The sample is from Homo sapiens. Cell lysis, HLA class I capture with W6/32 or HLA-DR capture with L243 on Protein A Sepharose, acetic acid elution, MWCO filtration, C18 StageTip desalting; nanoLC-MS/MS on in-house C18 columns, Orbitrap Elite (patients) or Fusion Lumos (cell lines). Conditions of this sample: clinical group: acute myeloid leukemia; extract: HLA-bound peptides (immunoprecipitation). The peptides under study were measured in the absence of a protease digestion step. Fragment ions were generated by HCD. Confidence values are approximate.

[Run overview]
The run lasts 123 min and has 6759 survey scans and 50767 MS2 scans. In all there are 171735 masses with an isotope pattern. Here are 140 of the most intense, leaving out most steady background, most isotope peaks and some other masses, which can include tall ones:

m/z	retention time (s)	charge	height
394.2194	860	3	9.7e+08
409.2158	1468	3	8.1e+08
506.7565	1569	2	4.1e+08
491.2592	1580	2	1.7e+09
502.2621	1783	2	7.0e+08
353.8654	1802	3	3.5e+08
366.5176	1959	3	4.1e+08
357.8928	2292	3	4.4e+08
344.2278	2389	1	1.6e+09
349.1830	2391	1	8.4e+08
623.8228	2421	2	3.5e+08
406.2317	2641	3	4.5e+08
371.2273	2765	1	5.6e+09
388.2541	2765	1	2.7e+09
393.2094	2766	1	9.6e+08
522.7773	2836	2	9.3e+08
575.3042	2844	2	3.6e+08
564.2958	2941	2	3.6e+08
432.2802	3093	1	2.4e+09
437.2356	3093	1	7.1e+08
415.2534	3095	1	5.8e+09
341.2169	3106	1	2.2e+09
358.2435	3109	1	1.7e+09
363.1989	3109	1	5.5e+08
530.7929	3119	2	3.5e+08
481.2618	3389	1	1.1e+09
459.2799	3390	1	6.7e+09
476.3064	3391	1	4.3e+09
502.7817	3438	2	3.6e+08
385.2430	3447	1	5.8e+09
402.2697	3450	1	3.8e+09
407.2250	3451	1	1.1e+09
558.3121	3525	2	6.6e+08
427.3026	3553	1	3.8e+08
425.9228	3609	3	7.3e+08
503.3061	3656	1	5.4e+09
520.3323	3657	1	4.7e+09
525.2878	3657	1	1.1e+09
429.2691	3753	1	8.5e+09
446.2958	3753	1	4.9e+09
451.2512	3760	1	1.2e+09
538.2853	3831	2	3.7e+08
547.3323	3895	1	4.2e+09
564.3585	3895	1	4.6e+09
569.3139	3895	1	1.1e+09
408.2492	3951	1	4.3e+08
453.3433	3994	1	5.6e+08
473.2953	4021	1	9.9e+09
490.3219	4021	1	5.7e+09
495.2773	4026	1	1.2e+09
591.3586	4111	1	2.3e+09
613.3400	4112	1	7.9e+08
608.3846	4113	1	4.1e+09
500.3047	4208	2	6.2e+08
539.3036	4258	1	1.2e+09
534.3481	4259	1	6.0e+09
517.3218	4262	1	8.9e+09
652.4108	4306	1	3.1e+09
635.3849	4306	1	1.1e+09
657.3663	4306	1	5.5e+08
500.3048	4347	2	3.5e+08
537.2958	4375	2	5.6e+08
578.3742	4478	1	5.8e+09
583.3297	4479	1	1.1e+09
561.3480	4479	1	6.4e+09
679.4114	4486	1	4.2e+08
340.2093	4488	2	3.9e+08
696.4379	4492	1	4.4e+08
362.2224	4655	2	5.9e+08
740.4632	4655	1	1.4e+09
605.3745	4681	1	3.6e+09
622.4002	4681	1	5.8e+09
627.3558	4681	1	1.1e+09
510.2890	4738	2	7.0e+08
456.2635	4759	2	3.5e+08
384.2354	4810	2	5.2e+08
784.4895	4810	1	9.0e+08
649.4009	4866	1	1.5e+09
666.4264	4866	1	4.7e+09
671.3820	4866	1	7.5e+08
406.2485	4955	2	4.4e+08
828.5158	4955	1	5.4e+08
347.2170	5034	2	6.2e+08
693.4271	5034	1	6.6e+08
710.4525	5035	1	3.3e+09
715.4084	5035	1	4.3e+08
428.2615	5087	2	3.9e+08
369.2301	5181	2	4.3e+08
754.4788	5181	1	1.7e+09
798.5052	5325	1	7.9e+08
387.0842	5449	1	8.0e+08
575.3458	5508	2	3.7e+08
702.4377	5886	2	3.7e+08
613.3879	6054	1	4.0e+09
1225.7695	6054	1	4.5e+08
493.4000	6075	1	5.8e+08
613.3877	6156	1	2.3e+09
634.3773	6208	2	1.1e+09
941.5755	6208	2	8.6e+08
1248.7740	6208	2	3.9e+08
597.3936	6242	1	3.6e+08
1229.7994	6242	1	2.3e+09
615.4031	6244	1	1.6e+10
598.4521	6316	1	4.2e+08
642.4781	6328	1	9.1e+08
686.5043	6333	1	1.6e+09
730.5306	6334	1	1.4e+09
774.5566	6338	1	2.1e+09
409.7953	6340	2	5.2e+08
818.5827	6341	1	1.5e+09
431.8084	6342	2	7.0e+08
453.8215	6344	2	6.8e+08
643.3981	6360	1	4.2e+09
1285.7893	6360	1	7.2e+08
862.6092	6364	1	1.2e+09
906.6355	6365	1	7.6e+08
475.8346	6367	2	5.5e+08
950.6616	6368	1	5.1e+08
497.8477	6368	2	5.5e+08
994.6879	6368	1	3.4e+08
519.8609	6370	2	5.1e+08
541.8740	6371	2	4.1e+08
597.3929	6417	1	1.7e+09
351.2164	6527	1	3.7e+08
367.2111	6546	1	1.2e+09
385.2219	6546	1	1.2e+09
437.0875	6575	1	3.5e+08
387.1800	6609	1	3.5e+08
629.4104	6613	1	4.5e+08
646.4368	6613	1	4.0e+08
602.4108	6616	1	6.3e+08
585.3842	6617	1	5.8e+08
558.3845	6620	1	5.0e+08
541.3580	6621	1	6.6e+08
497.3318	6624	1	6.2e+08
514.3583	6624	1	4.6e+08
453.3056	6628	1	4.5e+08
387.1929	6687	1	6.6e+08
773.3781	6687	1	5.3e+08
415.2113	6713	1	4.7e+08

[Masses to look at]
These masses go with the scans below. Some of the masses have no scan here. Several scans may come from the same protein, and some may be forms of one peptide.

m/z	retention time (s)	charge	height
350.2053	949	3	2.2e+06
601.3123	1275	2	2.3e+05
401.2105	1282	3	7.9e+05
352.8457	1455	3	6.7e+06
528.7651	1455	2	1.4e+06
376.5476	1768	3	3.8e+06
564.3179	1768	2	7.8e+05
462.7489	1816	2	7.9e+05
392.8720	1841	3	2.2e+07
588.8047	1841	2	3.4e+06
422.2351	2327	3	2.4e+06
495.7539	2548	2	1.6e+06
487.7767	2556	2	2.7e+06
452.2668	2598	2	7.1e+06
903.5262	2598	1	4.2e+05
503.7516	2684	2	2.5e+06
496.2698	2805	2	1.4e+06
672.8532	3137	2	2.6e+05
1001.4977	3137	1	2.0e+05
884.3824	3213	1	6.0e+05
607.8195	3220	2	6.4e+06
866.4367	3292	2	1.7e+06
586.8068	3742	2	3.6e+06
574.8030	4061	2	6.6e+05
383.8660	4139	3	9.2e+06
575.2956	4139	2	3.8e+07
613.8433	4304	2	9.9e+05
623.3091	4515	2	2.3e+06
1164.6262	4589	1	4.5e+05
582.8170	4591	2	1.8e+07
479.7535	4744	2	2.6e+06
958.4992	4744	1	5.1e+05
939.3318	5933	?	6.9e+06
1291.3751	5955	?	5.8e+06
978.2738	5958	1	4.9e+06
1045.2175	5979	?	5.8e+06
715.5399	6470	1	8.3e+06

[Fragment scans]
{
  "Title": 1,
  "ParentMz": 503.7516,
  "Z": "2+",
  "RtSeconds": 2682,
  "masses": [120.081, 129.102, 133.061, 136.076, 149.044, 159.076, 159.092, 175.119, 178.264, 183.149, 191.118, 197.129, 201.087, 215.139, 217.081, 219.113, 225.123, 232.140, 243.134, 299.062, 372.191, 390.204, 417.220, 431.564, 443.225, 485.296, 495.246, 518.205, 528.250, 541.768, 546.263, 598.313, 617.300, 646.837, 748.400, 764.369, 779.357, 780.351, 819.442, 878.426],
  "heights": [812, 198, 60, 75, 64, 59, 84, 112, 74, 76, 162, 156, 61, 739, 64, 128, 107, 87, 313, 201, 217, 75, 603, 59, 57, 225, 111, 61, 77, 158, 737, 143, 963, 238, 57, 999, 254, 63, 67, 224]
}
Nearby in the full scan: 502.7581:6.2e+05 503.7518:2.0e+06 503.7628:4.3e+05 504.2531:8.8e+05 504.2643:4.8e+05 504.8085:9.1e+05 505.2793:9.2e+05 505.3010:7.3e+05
Suggested sequence: ELFAEGQGR, 99%
Source protein: Piezo-type mechanosensitive ion channel component 1 (PIEZO1, Q92508)
Interpreted peaks:
175.119,y1+
232.140,y2+
417.220,y4+
546.263,y5+
617.300,y6+
764.369,y7+
243.134,b2+
390.204,b3+
528.250,y5-H2O+
225.123,b2-H2O+
372.191,b3-H2O+
443.225,b4-H2O+
215.139,a2+
191.118,internal-FA-CO
201.087,internal-AE
219.113,internal-FA
120.081,imm. F

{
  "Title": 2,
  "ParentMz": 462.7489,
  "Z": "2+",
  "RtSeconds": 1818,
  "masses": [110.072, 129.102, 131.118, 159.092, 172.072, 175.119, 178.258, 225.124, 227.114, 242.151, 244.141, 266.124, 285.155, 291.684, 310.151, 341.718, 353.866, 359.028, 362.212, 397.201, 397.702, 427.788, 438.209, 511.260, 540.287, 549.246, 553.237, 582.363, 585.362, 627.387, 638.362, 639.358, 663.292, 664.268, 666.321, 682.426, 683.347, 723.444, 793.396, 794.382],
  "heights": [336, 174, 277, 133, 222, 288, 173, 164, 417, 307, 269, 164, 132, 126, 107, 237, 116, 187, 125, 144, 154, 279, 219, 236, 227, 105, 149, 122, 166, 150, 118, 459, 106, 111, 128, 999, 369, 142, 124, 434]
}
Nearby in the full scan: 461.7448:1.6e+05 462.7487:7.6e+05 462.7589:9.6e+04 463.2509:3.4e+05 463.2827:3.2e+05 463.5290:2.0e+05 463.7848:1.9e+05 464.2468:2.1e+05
Suggested sequence: IQATHQNL, 90%
Source protein: HAUS augmin-like complex subunit 7 (HAUS7, Q99871)
Interpreted peaks:
511.260,y4+
683.347,y6+
242.151,b2+
793.396,b7+
397.201,b7++
666.321,y6-NH3+
794.382,y7-NH3+
225.124,b2-NH3+
310.151,internal-ATH
438.209,internal-QATH
110.072,imm. H

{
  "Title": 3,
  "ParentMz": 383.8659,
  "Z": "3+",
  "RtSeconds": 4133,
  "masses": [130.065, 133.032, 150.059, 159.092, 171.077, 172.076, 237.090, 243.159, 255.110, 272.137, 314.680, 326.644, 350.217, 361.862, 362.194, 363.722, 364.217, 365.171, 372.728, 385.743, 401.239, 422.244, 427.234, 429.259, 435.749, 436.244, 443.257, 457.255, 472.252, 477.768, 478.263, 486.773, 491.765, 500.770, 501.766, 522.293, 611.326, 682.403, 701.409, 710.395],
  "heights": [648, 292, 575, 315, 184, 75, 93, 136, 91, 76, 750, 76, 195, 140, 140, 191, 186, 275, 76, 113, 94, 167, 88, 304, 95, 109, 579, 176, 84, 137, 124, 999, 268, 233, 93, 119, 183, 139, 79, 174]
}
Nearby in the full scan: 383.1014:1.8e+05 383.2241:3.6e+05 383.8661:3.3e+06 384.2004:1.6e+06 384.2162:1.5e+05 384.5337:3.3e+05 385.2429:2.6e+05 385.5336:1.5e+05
Suggested sequence: DRSLRVWSM, 99%
Source protein: E3 ubiquitin-protein ligase TRAF7 (TRAF7, Q6Q0C0)
Interpreted peaks:
150.059,y1+
237.090,y2+
272.137,b2+
472.252,b4+
314.680,b5++
364.217,b6++
457.255,b7++
500.770,b8++
255.110,b2-NH3+
611.326,b5-NH3+
710.395,b6-NH3+
491.765,b8-H2O++
159.092,imm. W

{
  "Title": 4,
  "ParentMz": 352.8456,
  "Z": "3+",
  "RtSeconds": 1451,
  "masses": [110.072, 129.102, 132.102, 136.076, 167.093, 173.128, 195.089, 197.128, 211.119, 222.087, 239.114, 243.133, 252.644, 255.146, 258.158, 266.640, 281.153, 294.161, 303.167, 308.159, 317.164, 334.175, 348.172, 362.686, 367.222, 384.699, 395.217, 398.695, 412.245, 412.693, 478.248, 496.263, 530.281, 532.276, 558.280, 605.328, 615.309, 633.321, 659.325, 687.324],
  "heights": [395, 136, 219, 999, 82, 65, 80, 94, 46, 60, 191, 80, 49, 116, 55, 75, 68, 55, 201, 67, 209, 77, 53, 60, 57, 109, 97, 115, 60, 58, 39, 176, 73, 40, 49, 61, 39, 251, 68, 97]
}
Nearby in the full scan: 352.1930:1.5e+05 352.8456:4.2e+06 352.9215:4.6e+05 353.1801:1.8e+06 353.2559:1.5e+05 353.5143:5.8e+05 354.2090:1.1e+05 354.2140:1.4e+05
Suggested sequence: THTRHYEL, 98%
Source protein: Septin-6 (SEPTIN6, Q14141) (or a close relative)
Interpreted peaks:
132.102,y1+
239.114,b2+
496.263,b4+
633.321,b5+
317.164,b5++
398.695,b6++
243.133,y2-H2O+
615.309,b5-H2O+
308.159,b5-H2O++
211.119,a2+
605.328,a5+
258.158,internal-TR
395.217,internal-HTR
532.276,internal-HTRH
558.280,internal-TRHY
110.072,imm. H
136.076,imm. Y

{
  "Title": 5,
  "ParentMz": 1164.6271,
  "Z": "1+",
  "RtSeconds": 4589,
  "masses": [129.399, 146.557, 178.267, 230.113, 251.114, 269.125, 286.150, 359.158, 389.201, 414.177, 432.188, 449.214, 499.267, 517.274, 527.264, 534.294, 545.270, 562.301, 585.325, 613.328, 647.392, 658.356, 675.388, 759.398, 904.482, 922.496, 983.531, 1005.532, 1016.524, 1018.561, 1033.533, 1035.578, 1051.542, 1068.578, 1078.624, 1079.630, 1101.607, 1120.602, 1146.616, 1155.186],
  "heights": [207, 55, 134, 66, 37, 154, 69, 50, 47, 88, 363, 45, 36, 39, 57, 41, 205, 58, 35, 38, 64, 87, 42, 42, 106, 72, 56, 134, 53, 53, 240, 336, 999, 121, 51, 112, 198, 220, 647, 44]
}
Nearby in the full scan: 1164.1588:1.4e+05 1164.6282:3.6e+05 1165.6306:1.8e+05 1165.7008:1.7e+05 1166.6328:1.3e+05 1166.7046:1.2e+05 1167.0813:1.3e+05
Suggested sequence: ERYLLTQEL, 99%
Source protein: Piezo-type mechanosensitive ion channel component 1 (PIEZO1, Q92508)
Interpreted peaks:
389.201,y3+
1035.578,y8+
286.150,b2+
449.214,b3+
562.301,b4+
675.388,b5+
904.482,b7+
1033.533,b8+
585.325,y5-H2O+
1018.561,y8-NH3+
545.270,b4-NH3+
658.356,b5-NH3+
759.398,b6-NH3+
1016.524,b8-NH3+
1005.532,a8+
1146.616,prec-H2O+
359.158,internal-TQE

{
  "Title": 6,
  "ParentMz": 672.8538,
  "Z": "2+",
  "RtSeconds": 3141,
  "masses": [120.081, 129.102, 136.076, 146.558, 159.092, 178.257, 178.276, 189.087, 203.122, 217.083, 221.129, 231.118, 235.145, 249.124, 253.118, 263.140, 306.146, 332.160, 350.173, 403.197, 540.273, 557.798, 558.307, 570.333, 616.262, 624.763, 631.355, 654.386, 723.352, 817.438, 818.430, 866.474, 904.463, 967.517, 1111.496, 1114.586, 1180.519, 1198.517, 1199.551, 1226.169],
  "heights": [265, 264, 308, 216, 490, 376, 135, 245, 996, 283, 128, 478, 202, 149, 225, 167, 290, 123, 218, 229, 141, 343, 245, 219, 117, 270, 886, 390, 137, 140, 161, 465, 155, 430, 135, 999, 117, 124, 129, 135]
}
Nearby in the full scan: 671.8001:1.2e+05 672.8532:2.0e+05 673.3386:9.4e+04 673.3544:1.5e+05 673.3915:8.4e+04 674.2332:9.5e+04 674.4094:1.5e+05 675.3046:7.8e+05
Suggested sequence: no confident match

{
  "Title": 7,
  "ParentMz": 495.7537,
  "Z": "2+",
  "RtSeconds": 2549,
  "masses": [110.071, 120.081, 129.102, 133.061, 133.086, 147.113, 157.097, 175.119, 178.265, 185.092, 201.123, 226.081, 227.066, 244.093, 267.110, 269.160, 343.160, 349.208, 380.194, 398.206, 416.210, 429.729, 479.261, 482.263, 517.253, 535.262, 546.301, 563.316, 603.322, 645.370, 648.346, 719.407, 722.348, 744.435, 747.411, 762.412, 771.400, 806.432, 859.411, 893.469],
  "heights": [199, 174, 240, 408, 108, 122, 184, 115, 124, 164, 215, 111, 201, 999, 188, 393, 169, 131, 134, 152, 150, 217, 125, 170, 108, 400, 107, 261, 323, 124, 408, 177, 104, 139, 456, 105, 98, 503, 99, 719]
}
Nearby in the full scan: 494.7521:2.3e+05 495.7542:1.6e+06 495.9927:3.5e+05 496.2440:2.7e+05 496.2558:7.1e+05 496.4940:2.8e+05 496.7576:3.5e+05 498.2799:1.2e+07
Suggested sequence: DQVLHEHI, 99%
Source protein: GTPase-activating protein and VPS9 domain-containing protein 1 (GAPVD1, Q14C86)
Interpreted peaks:
269.160,y2+
398.206,y3+
535.262,y4+
648.346,y5+
747.411,y6+
244.093,b2+
343.160,b3+
722.348,b6+
859.411,b7+
380.194,y3-H2O+
517.253,y4-H2O+
429.729,y7-NH3++
226.081,b2-H2O+
227.066,b2-NH3+
267.110,internal-HE
479.261,internal-VLHE
110.071,imm. H

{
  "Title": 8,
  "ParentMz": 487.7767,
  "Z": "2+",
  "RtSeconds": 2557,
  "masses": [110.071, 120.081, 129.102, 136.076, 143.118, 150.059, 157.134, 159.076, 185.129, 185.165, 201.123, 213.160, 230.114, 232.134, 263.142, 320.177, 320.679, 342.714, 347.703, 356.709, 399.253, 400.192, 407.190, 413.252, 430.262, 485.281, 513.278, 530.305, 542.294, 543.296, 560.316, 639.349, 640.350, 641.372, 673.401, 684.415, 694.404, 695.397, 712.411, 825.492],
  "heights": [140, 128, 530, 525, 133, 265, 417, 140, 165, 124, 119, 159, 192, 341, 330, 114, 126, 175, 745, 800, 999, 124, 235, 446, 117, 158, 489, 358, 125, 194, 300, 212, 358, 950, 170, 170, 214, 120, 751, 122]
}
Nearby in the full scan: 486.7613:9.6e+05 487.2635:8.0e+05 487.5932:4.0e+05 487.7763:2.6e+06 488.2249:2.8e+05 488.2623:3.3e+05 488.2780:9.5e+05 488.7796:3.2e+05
Suggested sequence: DRQIKAIM, 95%
Source protein: Pericentriolar material 1 protein (PCM1, Q15154)
Interpreted peaks:
150.059,y1+
263.142,y2+
430.262,y7++
400.192,b3+
513.278,b4+
641.372,b5+
712.411,b6+
356.709,b6++
825.492,b7+
413.252,b7++
694.404,b6-H2O+
347.703,b6-H2O++
485.281,a4+
684.415,a6+
157.134,internal-AI-CO
185.129,internal-AI

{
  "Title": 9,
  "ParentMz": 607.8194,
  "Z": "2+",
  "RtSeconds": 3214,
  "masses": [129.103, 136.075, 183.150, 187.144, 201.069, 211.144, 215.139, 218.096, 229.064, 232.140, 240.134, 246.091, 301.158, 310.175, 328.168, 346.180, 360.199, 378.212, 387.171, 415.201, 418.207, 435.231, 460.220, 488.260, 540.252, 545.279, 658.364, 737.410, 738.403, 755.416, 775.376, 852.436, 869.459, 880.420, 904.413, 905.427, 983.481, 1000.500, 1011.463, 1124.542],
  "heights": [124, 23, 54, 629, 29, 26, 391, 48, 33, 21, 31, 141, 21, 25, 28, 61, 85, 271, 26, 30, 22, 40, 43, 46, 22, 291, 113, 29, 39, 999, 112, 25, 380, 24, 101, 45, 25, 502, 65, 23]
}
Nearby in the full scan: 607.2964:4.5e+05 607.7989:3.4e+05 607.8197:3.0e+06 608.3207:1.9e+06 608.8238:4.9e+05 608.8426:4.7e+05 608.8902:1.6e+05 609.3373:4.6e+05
Suggested sequence: TIMNPIGQGAGR, 99%
Source protein: Single-stranded DNA-binding protein 4 (SSBP4, Q9BWG4)
Interpreted peaks:
232.140,y2+
360.199,y4+
488.260,y5+
545.279,y6+
658.364,y7+
755.416,y8+
378.212,y8++
869.459,y9+
435.231,y9++
1000.500,y10+
215.139,b2+
346.180,b3+
460.220,b4+
852.436,y9-NH3+
328.168,b3-H2O+
540.252,b5-NH3+
187.144,a2+
183.150,internal-PI-CO
211.144,internal-PI
218.096,internal-MN-CO
246.091,internal-MN

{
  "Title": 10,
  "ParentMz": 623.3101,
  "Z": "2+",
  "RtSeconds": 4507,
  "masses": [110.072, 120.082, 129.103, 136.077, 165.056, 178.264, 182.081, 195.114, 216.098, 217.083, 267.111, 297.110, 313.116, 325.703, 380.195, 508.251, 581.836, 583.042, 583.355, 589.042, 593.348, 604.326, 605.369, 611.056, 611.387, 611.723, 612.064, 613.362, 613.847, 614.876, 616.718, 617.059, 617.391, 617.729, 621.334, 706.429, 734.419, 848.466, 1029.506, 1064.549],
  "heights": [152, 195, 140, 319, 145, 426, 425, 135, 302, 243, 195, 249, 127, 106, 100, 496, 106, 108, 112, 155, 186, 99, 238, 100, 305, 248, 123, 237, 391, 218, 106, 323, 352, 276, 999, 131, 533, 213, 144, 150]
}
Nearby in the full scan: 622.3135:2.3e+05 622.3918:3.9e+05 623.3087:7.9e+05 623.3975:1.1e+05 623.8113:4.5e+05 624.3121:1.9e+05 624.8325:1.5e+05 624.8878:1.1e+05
Suggested sequence: HELQLLNTDY, 99%
Source protein: Pericentriolar material 1 protein (PCM1, Q15154)
Interpreted peaks:
182.081,y1+
297.110,y2+
267.111,b2+
380.195,b3+
508.251,b4+
621.334,b5+
734.419,b6+
848.466,b7+
1064.549,b9+
593.348,a5+
706.429,a6+
110.072,imm. H
136.077,imm. Y

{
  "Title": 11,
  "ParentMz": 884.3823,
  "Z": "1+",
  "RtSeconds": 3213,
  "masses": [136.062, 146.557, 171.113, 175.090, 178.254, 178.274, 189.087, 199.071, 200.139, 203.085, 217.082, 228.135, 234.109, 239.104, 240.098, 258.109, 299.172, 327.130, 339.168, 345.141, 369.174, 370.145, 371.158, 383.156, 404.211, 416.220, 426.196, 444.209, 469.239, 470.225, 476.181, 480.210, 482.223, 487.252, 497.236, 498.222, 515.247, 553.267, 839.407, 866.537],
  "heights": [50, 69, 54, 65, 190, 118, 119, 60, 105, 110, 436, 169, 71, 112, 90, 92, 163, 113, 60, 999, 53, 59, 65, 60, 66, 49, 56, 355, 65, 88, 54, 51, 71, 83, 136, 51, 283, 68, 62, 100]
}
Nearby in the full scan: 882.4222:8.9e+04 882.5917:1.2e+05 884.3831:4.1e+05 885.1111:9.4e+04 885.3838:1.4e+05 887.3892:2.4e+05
Suggested sequence: SEQVAMGY, 99%
Source protein: Protein RCC2 (RCC2, Q9P258)
Interpreted peaks:
239.104,y2+
370.145,y3+
217.082,b2+
345.141,b3+
444.209,b4+
515.247,b5+
426.196,b4-H2O+
497.236,b5-H2O+
498.222,b5-NH3+
189.087,a2+
487.252,a5+
171.113,internal-VA
175.090,internal-AM-CO
200.139,internal-QV-CO
203.085,internal-AM
228.135,internal-QV
240.098,internal-EQ-H2O
258.109,internal-EQ
299.172,internal-QVA

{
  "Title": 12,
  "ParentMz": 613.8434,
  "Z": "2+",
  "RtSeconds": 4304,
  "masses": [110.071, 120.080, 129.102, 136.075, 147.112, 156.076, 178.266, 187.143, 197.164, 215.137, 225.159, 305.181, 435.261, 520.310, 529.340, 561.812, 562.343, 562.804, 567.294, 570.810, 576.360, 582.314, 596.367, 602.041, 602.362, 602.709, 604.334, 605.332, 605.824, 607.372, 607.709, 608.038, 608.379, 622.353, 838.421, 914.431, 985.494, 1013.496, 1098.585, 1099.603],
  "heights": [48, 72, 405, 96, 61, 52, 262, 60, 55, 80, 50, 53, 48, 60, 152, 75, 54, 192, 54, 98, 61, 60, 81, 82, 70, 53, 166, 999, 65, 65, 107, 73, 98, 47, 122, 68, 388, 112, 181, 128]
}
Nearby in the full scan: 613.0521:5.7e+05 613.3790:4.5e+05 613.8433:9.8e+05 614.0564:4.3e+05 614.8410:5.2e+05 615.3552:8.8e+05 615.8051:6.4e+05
Suggested sequence: KLFSEGLFSAK, 99%
Source protein: GTPase-activating protein and VPS9 domain-containing protein 1 (GAPVD1, Q14C86)
Interpreted peaks:
147.112,y1+
305.181,y3+
622.353,y6+
838.421,y8+
985.494,y9+
1098.585,y10+
605.332,b5+
129.102,y1-H2O+
225.159,b2-NH3+
120.080,imm. F

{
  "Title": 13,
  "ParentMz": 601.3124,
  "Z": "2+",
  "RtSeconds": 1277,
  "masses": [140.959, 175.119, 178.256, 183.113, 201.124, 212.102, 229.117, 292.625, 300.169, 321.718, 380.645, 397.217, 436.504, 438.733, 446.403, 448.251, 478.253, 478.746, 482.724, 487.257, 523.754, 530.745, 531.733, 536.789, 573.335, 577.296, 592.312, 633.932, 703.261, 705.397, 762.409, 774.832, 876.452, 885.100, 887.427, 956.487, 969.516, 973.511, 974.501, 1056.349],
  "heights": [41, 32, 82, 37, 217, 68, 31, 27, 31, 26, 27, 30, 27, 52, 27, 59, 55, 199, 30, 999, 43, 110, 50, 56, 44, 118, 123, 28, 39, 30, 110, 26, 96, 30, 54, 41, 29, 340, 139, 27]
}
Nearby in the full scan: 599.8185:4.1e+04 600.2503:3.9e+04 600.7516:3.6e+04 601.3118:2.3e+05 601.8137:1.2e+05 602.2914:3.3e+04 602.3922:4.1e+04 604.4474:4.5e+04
Suggested sequence: EVPNGKEVSSR, 99%
Source protein: SWI/SNF-related matrix-associated actin-dependent regulator of chromatin subfamily A containing DEAD/H box 1 (SMARCAD1, Q9H4L7)
Interpreted peaks:
175.119,y1+
448.251,y4+
577.296,y5+
705.397,y6+
762.409,y7+
876.452,y8+
438.733,y8++
973.511,y9+
487.257,y9++
536.789,y10++
229.117,b2+
956.487,y9-NH3+
478.253,y9-H2O++
478.746,y9-NH3++
201.124,a2+
592.312,prec-H2O++
212.102,internal-PN
300.169,internal-NGK
397.217,internal-PNGK

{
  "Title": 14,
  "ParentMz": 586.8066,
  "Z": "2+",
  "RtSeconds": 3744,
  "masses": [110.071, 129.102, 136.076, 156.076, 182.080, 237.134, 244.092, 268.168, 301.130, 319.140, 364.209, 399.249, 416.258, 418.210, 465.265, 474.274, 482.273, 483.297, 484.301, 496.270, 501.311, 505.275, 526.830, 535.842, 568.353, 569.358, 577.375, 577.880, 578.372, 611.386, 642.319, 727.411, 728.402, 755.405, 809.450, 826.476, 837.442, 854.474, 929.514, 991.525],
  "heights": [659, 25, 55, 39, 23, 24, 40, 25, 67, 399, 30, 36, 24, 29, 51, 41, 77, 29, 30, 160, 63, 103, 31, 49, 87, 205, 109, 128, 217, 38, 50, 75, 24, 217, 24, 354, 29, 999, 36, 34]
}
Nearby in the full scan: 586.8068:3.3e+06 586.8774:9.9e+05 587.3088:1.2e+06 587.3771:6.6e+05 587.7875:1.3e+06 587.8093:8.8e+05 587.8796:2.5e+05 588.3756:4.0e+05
Suggested sequence: NELRELVHY, 99%
Source protein: Pericentriolar material 1 protein (PCM1, Q15154)
Interpreted peaks:
182.080,y1+
319.140,y2+
418.210,y3+
929.514,y7+
465.265,y7++
244.092,b2+
642.319,b5+
755.405,b6+
854.474,b7+
991.525,b8+
496.270,b8++
301.130,y2-H2O+
837.442,b7-NH3+
727.411,a6+
826.476,a7+
237.134,internal-VH
110.071,imm. H
136.076,imm. Y

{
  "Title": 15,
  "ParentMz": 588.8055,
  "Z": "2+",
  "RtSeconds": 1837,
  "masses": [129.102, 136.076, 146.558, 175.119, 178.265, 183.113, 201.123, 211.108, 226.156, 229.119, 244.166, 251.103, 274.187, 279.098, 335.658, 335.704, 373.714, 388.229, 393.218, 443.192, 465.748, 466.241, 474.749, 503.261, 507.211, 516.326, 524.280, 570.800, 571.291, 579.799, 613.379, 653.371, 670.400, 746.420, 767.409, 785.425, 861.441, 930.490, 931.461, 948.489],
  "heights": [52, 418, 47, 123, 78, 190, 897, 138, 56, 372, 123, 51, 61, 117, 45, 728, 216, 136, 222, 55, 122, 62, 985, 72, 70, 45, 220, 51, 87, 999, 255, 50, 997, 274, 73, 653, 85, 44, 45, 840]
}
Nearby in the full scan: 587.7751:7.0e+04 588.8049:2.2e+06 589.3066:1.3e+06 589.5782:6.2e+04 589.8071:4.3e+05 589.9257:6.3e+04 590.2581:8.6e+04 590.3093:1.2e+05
Suggested sequence: EVYDGPKNVR, 99%
Source protein: Pericentriolar material 1 protein (PCM1, Q15154)
Interpreted peaks:
175.119,y1+
274.187,y2+
388.229,y3+
516.326,y4+
613.379,y5+
670.400,y6+
335.704,y6++
785.425,y7+
393.218,y7++
948.489,y8+
474.749,y8++
524.280,y9++
229.119,b2+
507.211,b4+
653.371,y6-NH3+
767.409,y7-H2O+
930.490,y8-H2O+
931.461,y8-NH3+
465.748,y8-H2O++
466.241,y8-NH3++
211.108,b2-H2O+
201.123,a2+
579.799,prec-H2O++
226.156,internal-PK
251.103,internal-YD-CO
279.098,internal-YD
136.076,imm. Y

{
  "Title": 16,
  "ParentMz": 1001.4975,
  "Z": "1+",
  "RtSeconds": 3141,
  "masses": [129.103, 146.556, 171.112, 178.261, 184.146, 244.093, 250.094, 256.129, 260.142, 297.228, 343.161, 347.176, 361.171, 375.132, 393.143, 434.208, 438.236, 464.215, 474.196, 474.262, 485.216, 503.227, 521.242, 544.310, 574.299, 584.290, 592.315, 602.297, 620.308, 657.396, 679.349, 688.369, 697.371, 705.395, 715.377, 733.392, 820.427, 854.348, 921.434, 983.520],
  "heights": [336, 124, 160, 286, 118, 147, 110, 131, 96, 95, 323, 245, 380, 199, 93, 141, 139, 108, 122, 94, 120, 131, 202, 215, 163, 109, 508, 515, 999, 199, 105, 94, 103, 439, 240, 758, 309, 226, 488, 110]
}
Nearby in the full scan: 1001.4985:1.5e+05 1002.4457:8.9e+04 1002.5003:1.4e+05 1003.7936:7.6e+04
Suggested sequence: KMSSSVISY, 99%
Source protein: Protein zwilch homolog (ZWILCH, Q9H900)
Interpreted peaks:
260.142,b2+
347.176,b3+
434.208,b4+
521.242,b5+
620.308,b6+
733.392,b7+
820.427,b8+
503.227,b5-H2O+
602.297,b6-H2O+
715.377,b7-H2O+
592.315,a6+
705.395,a7+
361.171,internal-SSSV
393.143,internal-MSSS

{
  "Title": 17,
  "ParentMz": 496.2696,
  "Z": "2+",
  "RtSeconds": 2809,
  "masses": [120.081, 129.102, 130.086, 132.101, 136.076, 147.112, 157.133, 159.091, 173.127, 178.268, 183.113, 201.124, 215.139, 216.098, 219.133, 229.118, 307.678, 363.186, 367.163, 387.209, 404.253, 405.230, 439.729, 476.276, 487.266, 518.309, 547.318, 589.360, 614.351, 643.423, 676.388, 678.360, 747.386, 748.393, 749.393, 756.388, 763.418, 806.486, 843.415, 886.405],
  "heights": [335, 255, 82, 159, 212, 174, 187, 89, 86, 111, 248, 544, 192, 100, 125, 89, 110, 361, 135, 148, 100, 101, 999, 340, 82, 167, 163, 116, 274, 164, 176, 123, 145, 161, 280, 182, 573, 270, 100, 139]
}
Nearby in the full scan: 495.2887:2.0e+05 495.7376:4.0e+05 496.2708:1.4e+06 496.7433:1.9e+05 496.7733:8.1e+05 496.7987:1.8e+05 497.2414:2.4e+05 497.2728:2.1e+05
Suggested sequence: EVSSLISEK, 99%
Source protein: Protein fem-1 homolog C (FEM1C, Q96JP0)
Interpreted peaks:
147.112,y1+
363.186,y3+
476.276,y4+
589.360,y5+
676.388,y6+
763.418,y7+
229.118,b2+
129.102,y1-H2O+
130.086,y1-NH3+
201.124,a2+
487.266,prec-H2O++

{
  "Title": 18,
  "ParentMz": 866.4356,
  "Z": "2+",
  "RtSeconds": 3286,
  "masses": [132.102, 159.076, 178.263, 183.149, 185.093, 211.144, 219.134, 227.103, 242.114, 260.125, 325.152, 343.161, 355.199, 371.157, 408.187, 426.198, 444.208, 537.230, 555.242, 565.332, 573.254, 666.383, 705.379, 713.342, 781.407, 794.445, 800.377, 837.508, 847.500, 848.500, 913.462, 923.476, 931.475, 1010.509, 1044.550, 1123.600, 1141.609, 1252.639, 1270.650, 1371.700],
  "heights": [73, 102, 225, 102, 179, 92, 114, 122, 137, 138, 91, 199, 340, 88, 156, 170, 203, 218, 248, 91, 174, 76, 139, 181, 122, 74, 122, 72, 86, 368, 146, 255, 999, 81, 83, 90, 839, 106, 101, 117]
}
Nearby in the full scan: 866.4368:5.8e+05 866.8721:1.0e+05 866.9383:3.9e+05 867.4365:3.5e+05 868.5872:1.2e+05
Suggested sequence: SATTTEPLPEKTQESL, 99%
Source protein: Tumor protein D52 (TPD52, P55327)
Interpreted peaks:
132.102,y1+
219.134,y2+
705.379,y6+
931.475,y8+
1044.550,y9+
1141.609,y10+
1270.650,y11+
1371.700,y12+
159.076,b2+
260.125,b3+
913.462,y8-H2O+
1123.600,y10-H2O+
1252.639,y11-H2O+
242.114,b3-H2O+
343.161,b4-H2O+
444.208,b5-H2O+
573.254,b6-H2O+
183.149,internal-PL-CO
211.144,internal-PL
227.103,internal-EP
355.199,internal-PEK
565.332,internal-PLPEK
666.383,internal-PLPEKT
713.342,internal-PEKTQE

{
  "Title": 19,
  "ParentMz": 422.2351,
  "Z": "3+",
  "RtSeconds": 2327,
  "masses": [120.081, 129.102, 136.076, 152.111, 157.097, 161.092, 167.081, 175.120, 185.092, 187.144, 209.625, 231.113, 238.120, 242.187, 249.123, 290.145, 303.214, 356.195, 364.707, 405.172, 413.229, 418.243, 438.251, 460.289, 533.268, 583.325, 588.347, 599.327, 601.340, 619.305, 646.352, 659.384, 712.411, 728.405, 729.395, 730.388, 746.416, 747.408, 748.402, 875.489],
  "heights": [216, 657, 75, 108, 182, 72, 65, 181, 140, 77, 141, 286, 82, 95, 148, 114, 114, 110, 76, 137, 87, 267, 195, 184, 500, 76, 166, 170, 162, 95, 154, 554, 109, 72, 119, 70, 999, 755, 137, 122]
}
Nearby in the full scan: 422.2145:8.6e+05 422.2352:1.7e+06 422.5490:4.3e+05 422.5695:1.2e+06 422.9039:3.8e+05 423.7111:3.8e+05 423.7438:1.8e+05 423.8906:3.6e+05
Suggested sequence: EFIKTIDDRK, 98%
Source protein: GTPase-activating protein and VPS9 domain-containing protein 1 (GAPVD1, Q14C86)
Interpreted peaks:
303.214,y2+
152.111,y2++
418.243,y3+
209.625,y3++
533.268,y4+
646.352,y5+
747.408,y6+
875.489,y7+
438.251,y7++
129.102,y1-H2O+
729.395,y6-H2O+
601.340,b5-H2O+
249.123,a2+
120.081,imm. F

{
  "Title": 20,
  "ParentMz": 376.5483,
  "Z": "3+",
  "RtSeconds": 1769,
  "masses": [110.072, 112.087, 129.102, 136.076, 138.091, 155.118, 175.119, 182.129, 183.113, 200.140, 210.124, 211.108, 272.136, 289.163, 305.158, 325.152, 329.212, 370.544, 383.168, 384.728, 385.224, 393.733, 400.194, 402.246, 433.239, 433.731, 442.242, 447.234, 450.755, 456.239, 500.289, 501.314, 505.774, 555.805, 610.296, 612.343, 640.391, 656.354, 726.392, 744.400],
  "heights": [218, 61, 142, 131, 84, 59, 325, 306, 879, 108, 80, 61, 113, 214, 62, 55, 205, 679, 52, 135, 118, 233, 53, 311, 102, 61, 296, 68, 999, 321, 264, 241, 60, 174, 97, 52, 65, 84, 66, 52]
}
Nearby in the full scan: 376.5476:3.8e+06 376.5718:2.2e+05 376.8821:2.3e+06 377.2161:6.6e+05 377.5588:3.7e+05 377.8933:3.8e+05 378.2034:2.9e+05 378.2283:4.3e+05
Suggested sequence: QVNERVLNR, 99%
Source protein: TCF3 fusion partner (TFPT, P0C1Z6)
Interpreted peaks:
175.119,y1+
289.163,y2+
402.246,y3+
501.314,y4+
329.212,y5++
393.733,y6++
450.755,y7++
500.289,y8++
726.392,b6+
272.136,y2-NH3+
385.224,y3-NH3+
640.391,y5-NH3+
384.728,y6-H2O++
442.242,y7-NH3++
210.124,b2-H2O+
211.108,b2-NH3+
325.152,b3-NH3+
610.296,b5-NH3+
305.158,b5-H2O++
200.140,a2+
370.544,prec-H2O+++
400.194,internal-NER
112.087,imm. R-NH3

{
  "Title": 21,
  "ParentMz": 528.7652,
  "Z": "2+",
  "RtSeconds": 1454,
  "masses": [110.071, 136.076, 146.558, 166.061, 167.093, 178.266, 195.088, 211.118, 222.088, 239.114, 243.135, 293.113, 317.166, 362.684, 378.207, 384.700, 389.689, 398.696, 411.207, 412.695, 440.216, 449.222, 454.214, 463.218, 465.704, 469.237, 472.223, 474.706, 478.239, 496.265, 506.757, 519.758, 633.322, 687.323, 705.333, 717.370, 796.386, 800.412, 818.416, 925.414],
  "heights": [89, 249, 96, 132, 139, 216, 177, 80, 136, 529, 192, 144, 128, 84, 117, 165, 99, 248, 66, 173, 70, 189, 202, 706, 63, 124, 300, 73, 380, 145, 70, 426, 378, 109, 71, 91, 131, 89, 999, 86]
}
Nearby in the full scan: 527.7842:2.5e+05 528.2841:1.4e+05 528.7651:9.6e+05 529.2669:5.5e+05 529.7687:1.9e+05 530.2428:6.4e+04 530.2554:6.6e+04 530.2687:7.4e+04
Same neutral mass as scan 4, in a different charge state and at about the same time. Recurring here: that scan's b2+, b4+, b5+, b5++ and b6++.
Suggested sequence: THTRHYEL, 99%
Source protein: Septin-6 (SEPTIN6, Q14141) (or a close relative)
Interpreted peaks:
717.370,y5+
818.416,y6+
478.239,y7++
239.114,b2+
496.265,b4+
633.322,b5+
317.166,b5++
796.386,b6+
398.696,b6++
463.218,b7++
243.135,y2-H2O+
800.412,y6-H2O+
469.237,y7-H2O++
389.689,b6-H2O++
454.214,b7-H2O++
211.118,a2+
519.758,prec-H2O++
293.113,internal-YE
110.071,imm. H
136.076,imm. Y

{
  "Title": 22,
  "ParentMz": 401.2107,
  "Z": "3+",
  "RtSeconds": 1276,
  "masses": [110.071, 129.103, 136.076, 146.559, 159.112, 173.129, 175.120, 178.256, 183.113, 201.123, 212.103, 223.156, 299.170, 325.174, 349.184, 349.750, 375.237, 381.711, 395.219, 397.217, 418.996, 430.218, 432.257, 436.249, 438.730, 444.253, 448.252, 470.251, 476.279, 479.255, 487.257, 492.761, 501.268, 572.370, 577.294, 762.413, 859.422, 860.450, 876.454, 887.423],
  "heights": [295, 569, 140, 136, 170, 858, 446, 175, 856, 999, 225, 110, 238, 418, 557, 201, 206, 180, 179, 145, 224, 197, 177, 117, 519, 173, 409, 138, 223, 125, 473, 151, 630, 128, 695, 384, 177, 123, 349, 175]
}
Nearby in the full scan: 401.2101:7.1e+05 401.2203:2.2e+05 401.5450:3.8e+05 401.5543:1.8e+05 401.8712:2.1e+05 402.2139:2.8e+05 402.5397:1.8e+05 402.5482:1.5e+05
The same neutral mass as scan 13, in a different charge state and at about the same time. The peaks in common include that scan's y1+, y4+, y5+, y7+, y8+, y8++ and y9++.
Suggested sequence: EVPNGKEVSSR, 99%
Source protein: SWI/SNF-related matrix-associated actin-dependent regulator of chromatin subfamily A containing DEAD/H box 1 (SMARCAD1, Q9H4L7)
Interpreted peaks:
175.120,y1+
349.184,y3+
448.252,y4+
577.294,y5+
762.413,y7+
381.711,y7++
876.454,y8+
438.730,y8++
487.257,y9++
325.174,y9+++
859.422,y8-NH3+
430.218,y8-NH3++
201.123,a2+
212.103,internal-PN
397.217,internal-PNGK

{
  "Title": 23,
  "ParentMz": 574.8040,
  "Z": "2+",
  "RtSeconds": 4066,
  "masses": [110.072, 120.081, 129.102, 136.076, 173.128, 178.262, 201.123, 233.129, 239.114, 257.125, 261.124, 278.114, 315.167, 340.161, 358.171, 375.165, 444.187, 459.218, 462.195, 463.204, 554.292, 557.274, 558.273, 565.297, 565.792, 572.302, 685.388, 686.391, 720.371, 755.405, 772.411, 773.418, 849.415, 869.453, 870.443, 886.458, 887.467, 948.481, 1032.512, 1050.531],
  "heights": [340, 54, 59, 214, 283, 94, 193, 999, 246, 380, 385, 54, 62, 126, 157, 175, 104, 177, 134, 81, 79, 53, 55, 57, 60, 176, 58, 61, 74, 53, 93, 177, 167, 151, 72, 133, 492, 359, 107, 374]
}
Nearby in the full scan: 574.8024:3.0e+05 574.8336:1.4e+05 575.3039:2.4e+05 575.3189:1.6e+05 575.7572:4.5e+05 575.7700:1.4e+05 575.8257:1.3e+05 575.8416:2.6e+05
Suggested sequence: TVVEEMIATR, 90%
Source protein: PHD finger protein 3 (PHF3, Q92576)
Interpreted peaks:
720.371,y6+
849.415,y7+
948.481,y8+
201.123,b2+
558.273,b5+
173.128,a2+
565.792,prec-H2O++

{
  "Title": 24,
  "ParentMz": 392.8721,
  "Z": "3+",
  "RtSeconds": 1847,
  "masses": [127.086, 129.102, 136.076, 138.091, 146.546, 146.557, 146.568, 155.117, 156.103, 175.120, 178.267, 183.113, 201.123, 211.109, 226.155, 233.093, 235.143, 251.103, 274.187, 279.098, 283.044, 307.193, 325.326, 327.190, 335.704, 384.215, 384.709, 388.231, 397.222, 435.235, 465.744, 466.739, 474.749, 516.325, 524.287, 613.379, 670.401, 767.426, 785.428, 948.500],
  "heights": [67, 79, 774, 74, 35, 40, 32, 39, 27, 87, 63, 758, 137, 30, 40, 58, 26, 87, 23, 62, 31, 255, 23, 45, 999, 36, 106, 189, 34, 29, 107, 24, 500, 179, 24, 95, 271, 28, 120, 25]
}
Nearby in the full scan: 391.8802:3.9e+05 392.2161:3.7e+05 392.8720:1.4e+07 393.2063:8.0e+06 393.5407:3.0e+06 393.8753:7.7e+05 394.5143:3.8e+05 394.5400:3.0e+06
The same neutral mass as scan 15, at another charge and at about the same time. Shared peaks include that scan's y4+, y5+, y6+, y6++, y7+, y8+, y8++ and y9++.
Suggested sequence: EVYDGPKNVR, 99%
Source protein: Pericentriolar material 1 protein (PCM1, Q15154)
Interpreted peaks:
175.120,y1+
274.187,y2+
388.231,y3+
516.325,y4+
613.379,y5+
307.193,y5++
670.401,y6+
335.704,y6++
785.428,y7+
948.500,y8+
474.749,y8++
524.287,y9++
327.190,y6-NH3++
384.215,y7-H2O++
384.709,y7-NH3++
465.744,y8-H2O++
211.109,b2-H2O+
201.123,a2+
226.155,internal-PK
251.103,internal-YD-CO
279.098,internal-YD
397.222,internal-GPKN
136.076,imm. Y

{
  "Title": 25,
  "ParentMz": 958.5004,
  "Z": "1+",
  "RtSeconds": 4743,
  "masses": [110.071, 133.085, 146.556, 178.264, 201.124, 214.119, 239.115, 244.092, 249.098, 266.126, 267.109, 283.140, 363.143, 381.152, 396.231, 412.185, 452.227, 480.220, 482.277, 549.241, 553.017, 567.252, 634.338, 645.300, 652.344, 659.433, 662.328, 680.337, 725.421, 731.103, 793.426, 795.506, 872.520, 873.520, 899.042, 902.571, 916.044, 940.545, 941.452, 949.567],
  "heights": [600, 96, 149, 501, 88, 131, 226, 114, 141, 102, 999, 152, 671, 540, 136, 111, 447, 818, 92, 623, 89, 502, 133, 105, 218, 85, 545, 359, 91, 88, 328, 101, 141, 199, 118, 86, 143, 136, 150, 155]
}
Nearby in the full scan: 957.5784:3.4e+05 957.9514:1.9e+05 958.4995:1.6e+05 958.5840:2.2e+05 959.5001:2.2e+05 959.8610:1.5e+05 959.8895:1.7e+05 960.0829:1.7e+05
Suggested sequence: HENVSILF, 99%
Source protein: Adenylate cyclase type 3 (ADCY3, O60266)
Interpreted peaks:
267.109,b2+
381.152,b3+
480.220,b4+
567.252,b5+
680.337,b6+
793.426,b7+
549.241,b5-H2O+
662.328,b6-H2O+
239.115,a2+
452.227,a4+
652.344,a6+
201.124,internal-SI
214.119,internal-NV
244.092,internal-EN
110.071,imm. H

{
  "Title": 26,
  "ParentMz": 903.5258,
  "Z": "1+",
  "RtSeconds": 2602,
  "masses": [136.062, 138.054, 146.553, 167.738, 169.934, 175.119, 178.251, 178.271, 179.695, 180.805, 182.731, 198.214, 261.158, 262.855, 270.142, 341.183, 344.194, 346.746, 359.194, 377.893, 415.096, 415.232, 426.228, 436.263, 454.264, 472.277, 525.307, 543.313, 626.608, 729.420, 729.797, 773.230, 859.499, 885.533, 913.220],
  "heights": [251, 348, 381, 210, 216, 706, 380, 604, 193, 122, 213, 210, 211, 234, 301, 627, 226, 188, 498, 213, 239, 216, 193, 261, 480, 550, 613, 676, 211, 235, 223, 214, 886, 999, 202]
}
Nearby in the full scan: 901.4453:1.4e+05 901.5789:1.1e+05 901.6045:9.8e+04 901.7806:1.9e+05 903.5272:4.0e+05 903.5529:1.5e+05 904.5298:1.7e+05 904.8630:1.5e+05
Suggested sequence: SVTALAVSR, 98%
Source protein: E3 ubiquitin-protein ligase TRAF7 (TRAF7, Q6Q0C0)
Interpreted peaks:
175.119,y1+
359.194,b4+
472.277,b5+
543.313,b6+
729.420,b8+
415.232,y4-NH3+
341.183,b4-H2O+
454.264,b5-H2O+
525.307,b6-H2O+

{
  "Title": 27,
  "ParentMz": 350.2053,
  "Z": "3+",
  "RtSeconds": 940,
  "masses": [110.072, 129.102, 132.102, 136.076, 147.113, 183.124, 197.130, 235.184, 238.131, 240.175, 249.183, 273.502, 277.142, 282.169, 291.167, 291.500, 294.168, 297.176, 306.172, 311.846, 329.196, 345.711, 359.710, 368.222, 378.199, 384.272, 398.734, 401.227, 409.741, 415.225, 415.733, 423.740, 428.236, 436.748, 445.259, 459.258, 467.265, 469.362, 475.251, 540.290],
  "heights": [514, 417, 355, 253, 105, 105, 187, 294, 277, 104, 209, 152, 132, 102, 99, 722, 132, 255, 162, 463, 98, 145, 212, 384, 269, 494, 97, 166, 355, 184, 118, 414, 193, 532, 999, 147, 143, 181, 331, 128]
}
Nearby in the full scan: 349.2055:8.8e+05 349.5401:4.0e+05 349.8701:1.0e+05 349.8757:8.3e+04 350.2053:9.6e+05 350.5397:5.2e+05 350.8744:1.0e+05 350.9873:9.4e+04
Suggested sequence: NRRKYQAL, 90%
Source protein: TCF3 fusion partner (TFPT, P0C1Z6)
Interpreted peaks:
132.102,y1+
359.710,b5++
423.740,b6++
459.258,b7++
415.225,b6-NH3++
136.076,imm. Y

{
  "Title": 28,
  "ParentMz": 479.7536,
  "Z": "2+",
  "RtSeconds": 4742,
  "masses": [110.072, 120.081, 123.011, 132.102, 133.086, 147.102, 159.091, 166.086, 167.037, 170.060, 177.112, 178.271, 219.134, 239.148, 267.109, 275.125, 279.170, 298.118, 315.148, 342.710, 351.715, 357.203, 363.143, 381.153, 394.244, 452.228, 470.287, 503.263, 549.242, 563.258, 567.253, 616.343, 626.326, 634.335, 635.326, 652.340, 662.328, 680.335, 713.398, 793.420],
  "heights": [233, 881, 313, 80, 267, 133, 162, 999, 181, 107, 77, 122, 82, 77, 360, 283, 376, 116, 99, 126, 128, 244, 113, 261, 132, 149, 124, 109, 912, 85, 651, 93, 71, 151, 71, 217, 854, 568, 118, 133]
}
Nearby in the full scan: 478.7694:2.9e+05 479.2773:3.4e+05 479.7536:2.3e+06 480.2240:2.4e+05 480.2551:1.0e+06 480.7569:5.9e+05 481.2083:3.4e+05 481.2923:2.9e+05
Same neutral mass as scan 25, at another charge and at about the same time. The peaks in common include scan 25's b2+, b3+, b5+, b6+ and b7+.
Suggested sequence: HENVSILF, 95%
Source protein: Adenylate cyclase type 3 (ADCY3, O60266)
Interpreted peaks:
166.086,y1+
279.170,y2+
267.109,b2+
381.153,b3+
567.253,b5+
680.335,b6+
793.420,b7+
363.143,b3-H2O+
549.242,b5-H2O+
275.125,b5-H2O++
662.328,b6-H2O+
652.340,a6+
110.072,imm. H
120.081,imm. F

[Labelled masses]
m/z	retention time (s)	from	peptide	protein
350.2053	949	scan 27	NRRKYQAL	TFPT
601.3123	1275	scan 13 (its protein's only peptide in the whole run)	EVPNGKEVSSR	SMARCAD1 (rests on one peptide)
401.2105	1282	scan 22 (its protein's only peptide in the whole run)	EVPNGKEVSSR	SMARCAD1 (rests on one peptide)
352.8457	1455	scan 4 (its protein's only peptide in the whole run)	THTRHYEL	SEPTIN6 (or a close relative) (rests on one peptide)
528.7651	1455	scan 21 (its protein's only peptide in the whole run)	THTRHYEL	SEPTIN6 (or a close relative) (rests on one peptide)
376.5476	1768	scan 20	QVNERVLNR	TFPT
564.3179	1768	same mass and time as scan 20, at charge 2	QVNERVLNR	TFPT
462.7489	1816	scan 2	IQATHQNL	HAUS7
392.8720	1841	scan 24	EVYDGPKNVR	PCM1
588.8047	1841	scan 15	EVYDGPKNVR	PCM1
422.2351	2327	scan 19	EFIKTIDDRK	GAPVD1
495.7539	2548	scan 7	DQVLHEHI	GAPVD1
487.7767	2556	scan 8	DRQIKAIM	PCM1
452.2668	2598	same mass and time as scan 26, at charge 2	SVTALAVSR	TRAF7
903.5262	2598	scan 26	SVTALAVSR	TRAF7
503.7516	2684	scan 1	ELFAEGQGR	PIEZO1
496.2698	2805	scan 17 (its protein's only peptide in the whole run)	EVSSLISEK	FEM1C (rests on one peptide)
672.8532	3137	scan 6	not assigned	-
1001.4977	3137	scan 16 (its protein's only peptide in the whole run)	KMSSSVISY	ZWILCH (rests on one peptide)
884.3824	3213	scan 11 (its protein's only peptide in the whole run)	SEQVAMGY	RCC2 (rests on one peptide)
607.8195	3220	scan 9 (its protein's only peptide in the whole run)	TIMNPIGQGAGR	SSBP4 (rests on one peptide)
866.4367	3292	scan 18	SATTTEPLPEKTQESL	TPD52
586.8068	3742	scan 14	NELRELVHY	PCM1
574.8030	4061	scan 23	TVVEEMIATR	PHF3
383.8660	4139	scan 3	DRSLRVWSM	TRAF7
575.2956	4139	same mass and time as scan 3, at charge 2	DRSLRVWSM	TRAF7
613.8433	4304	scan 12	KLFSEGLFSAK	GAPVD1
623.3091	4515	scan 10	HELQLLNTDY	PCM1
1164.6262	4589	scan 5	ERYLLTQEL	PIEZO1
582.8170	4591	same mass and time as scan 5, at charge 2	ERYLLTQEL	PIEZO1
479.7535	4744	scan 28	HENVSILF	ADCY3
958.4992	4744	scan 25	HENVSILF	ADCY3
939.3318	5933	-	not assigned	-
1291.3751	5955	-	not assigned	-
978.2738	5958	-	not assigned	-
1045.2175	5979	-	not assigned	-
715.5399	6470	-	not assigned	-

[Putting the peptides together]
- Scans 1 and 5: 2 peptides of Piezo-type mechanosensitive ion channel component 1 (PIEZO1, Q92508). These scans cover residues 1546-1554 and 1663-1671 of its 2521 residues.
- Scans 3 and 26: 2 peptides of E3 ubiquitin-protein ligase TRAF7 (TRAF7, Q6Q0C0). These scans cover residues 622-630 and 645-653 of its 670 residues.
- Scans 7, 12 and 19: 3 peptides of GTPase-activating protein and VPS9 domain-containing protein 1 (GAPVD1, Q14C86). These scans cover residues 183-193, 1341-1348 and 1469-1478 of its 1478 residues.
- Scans 8, 10, 14, 15 and 24: 4 peptides of Pericentriolar material 1 protein (PCM1, Q15154). These scans cover residues 501-509, 1408-1417, 1594-1601 and 1755-1764 of its 2024 residues.
- Scans 20 and 27: 2 peptides of TCF3 fusion partner (TFPT, P0C1Z6). These scans cover residues 78-85 and 94-102 of its 253 residues.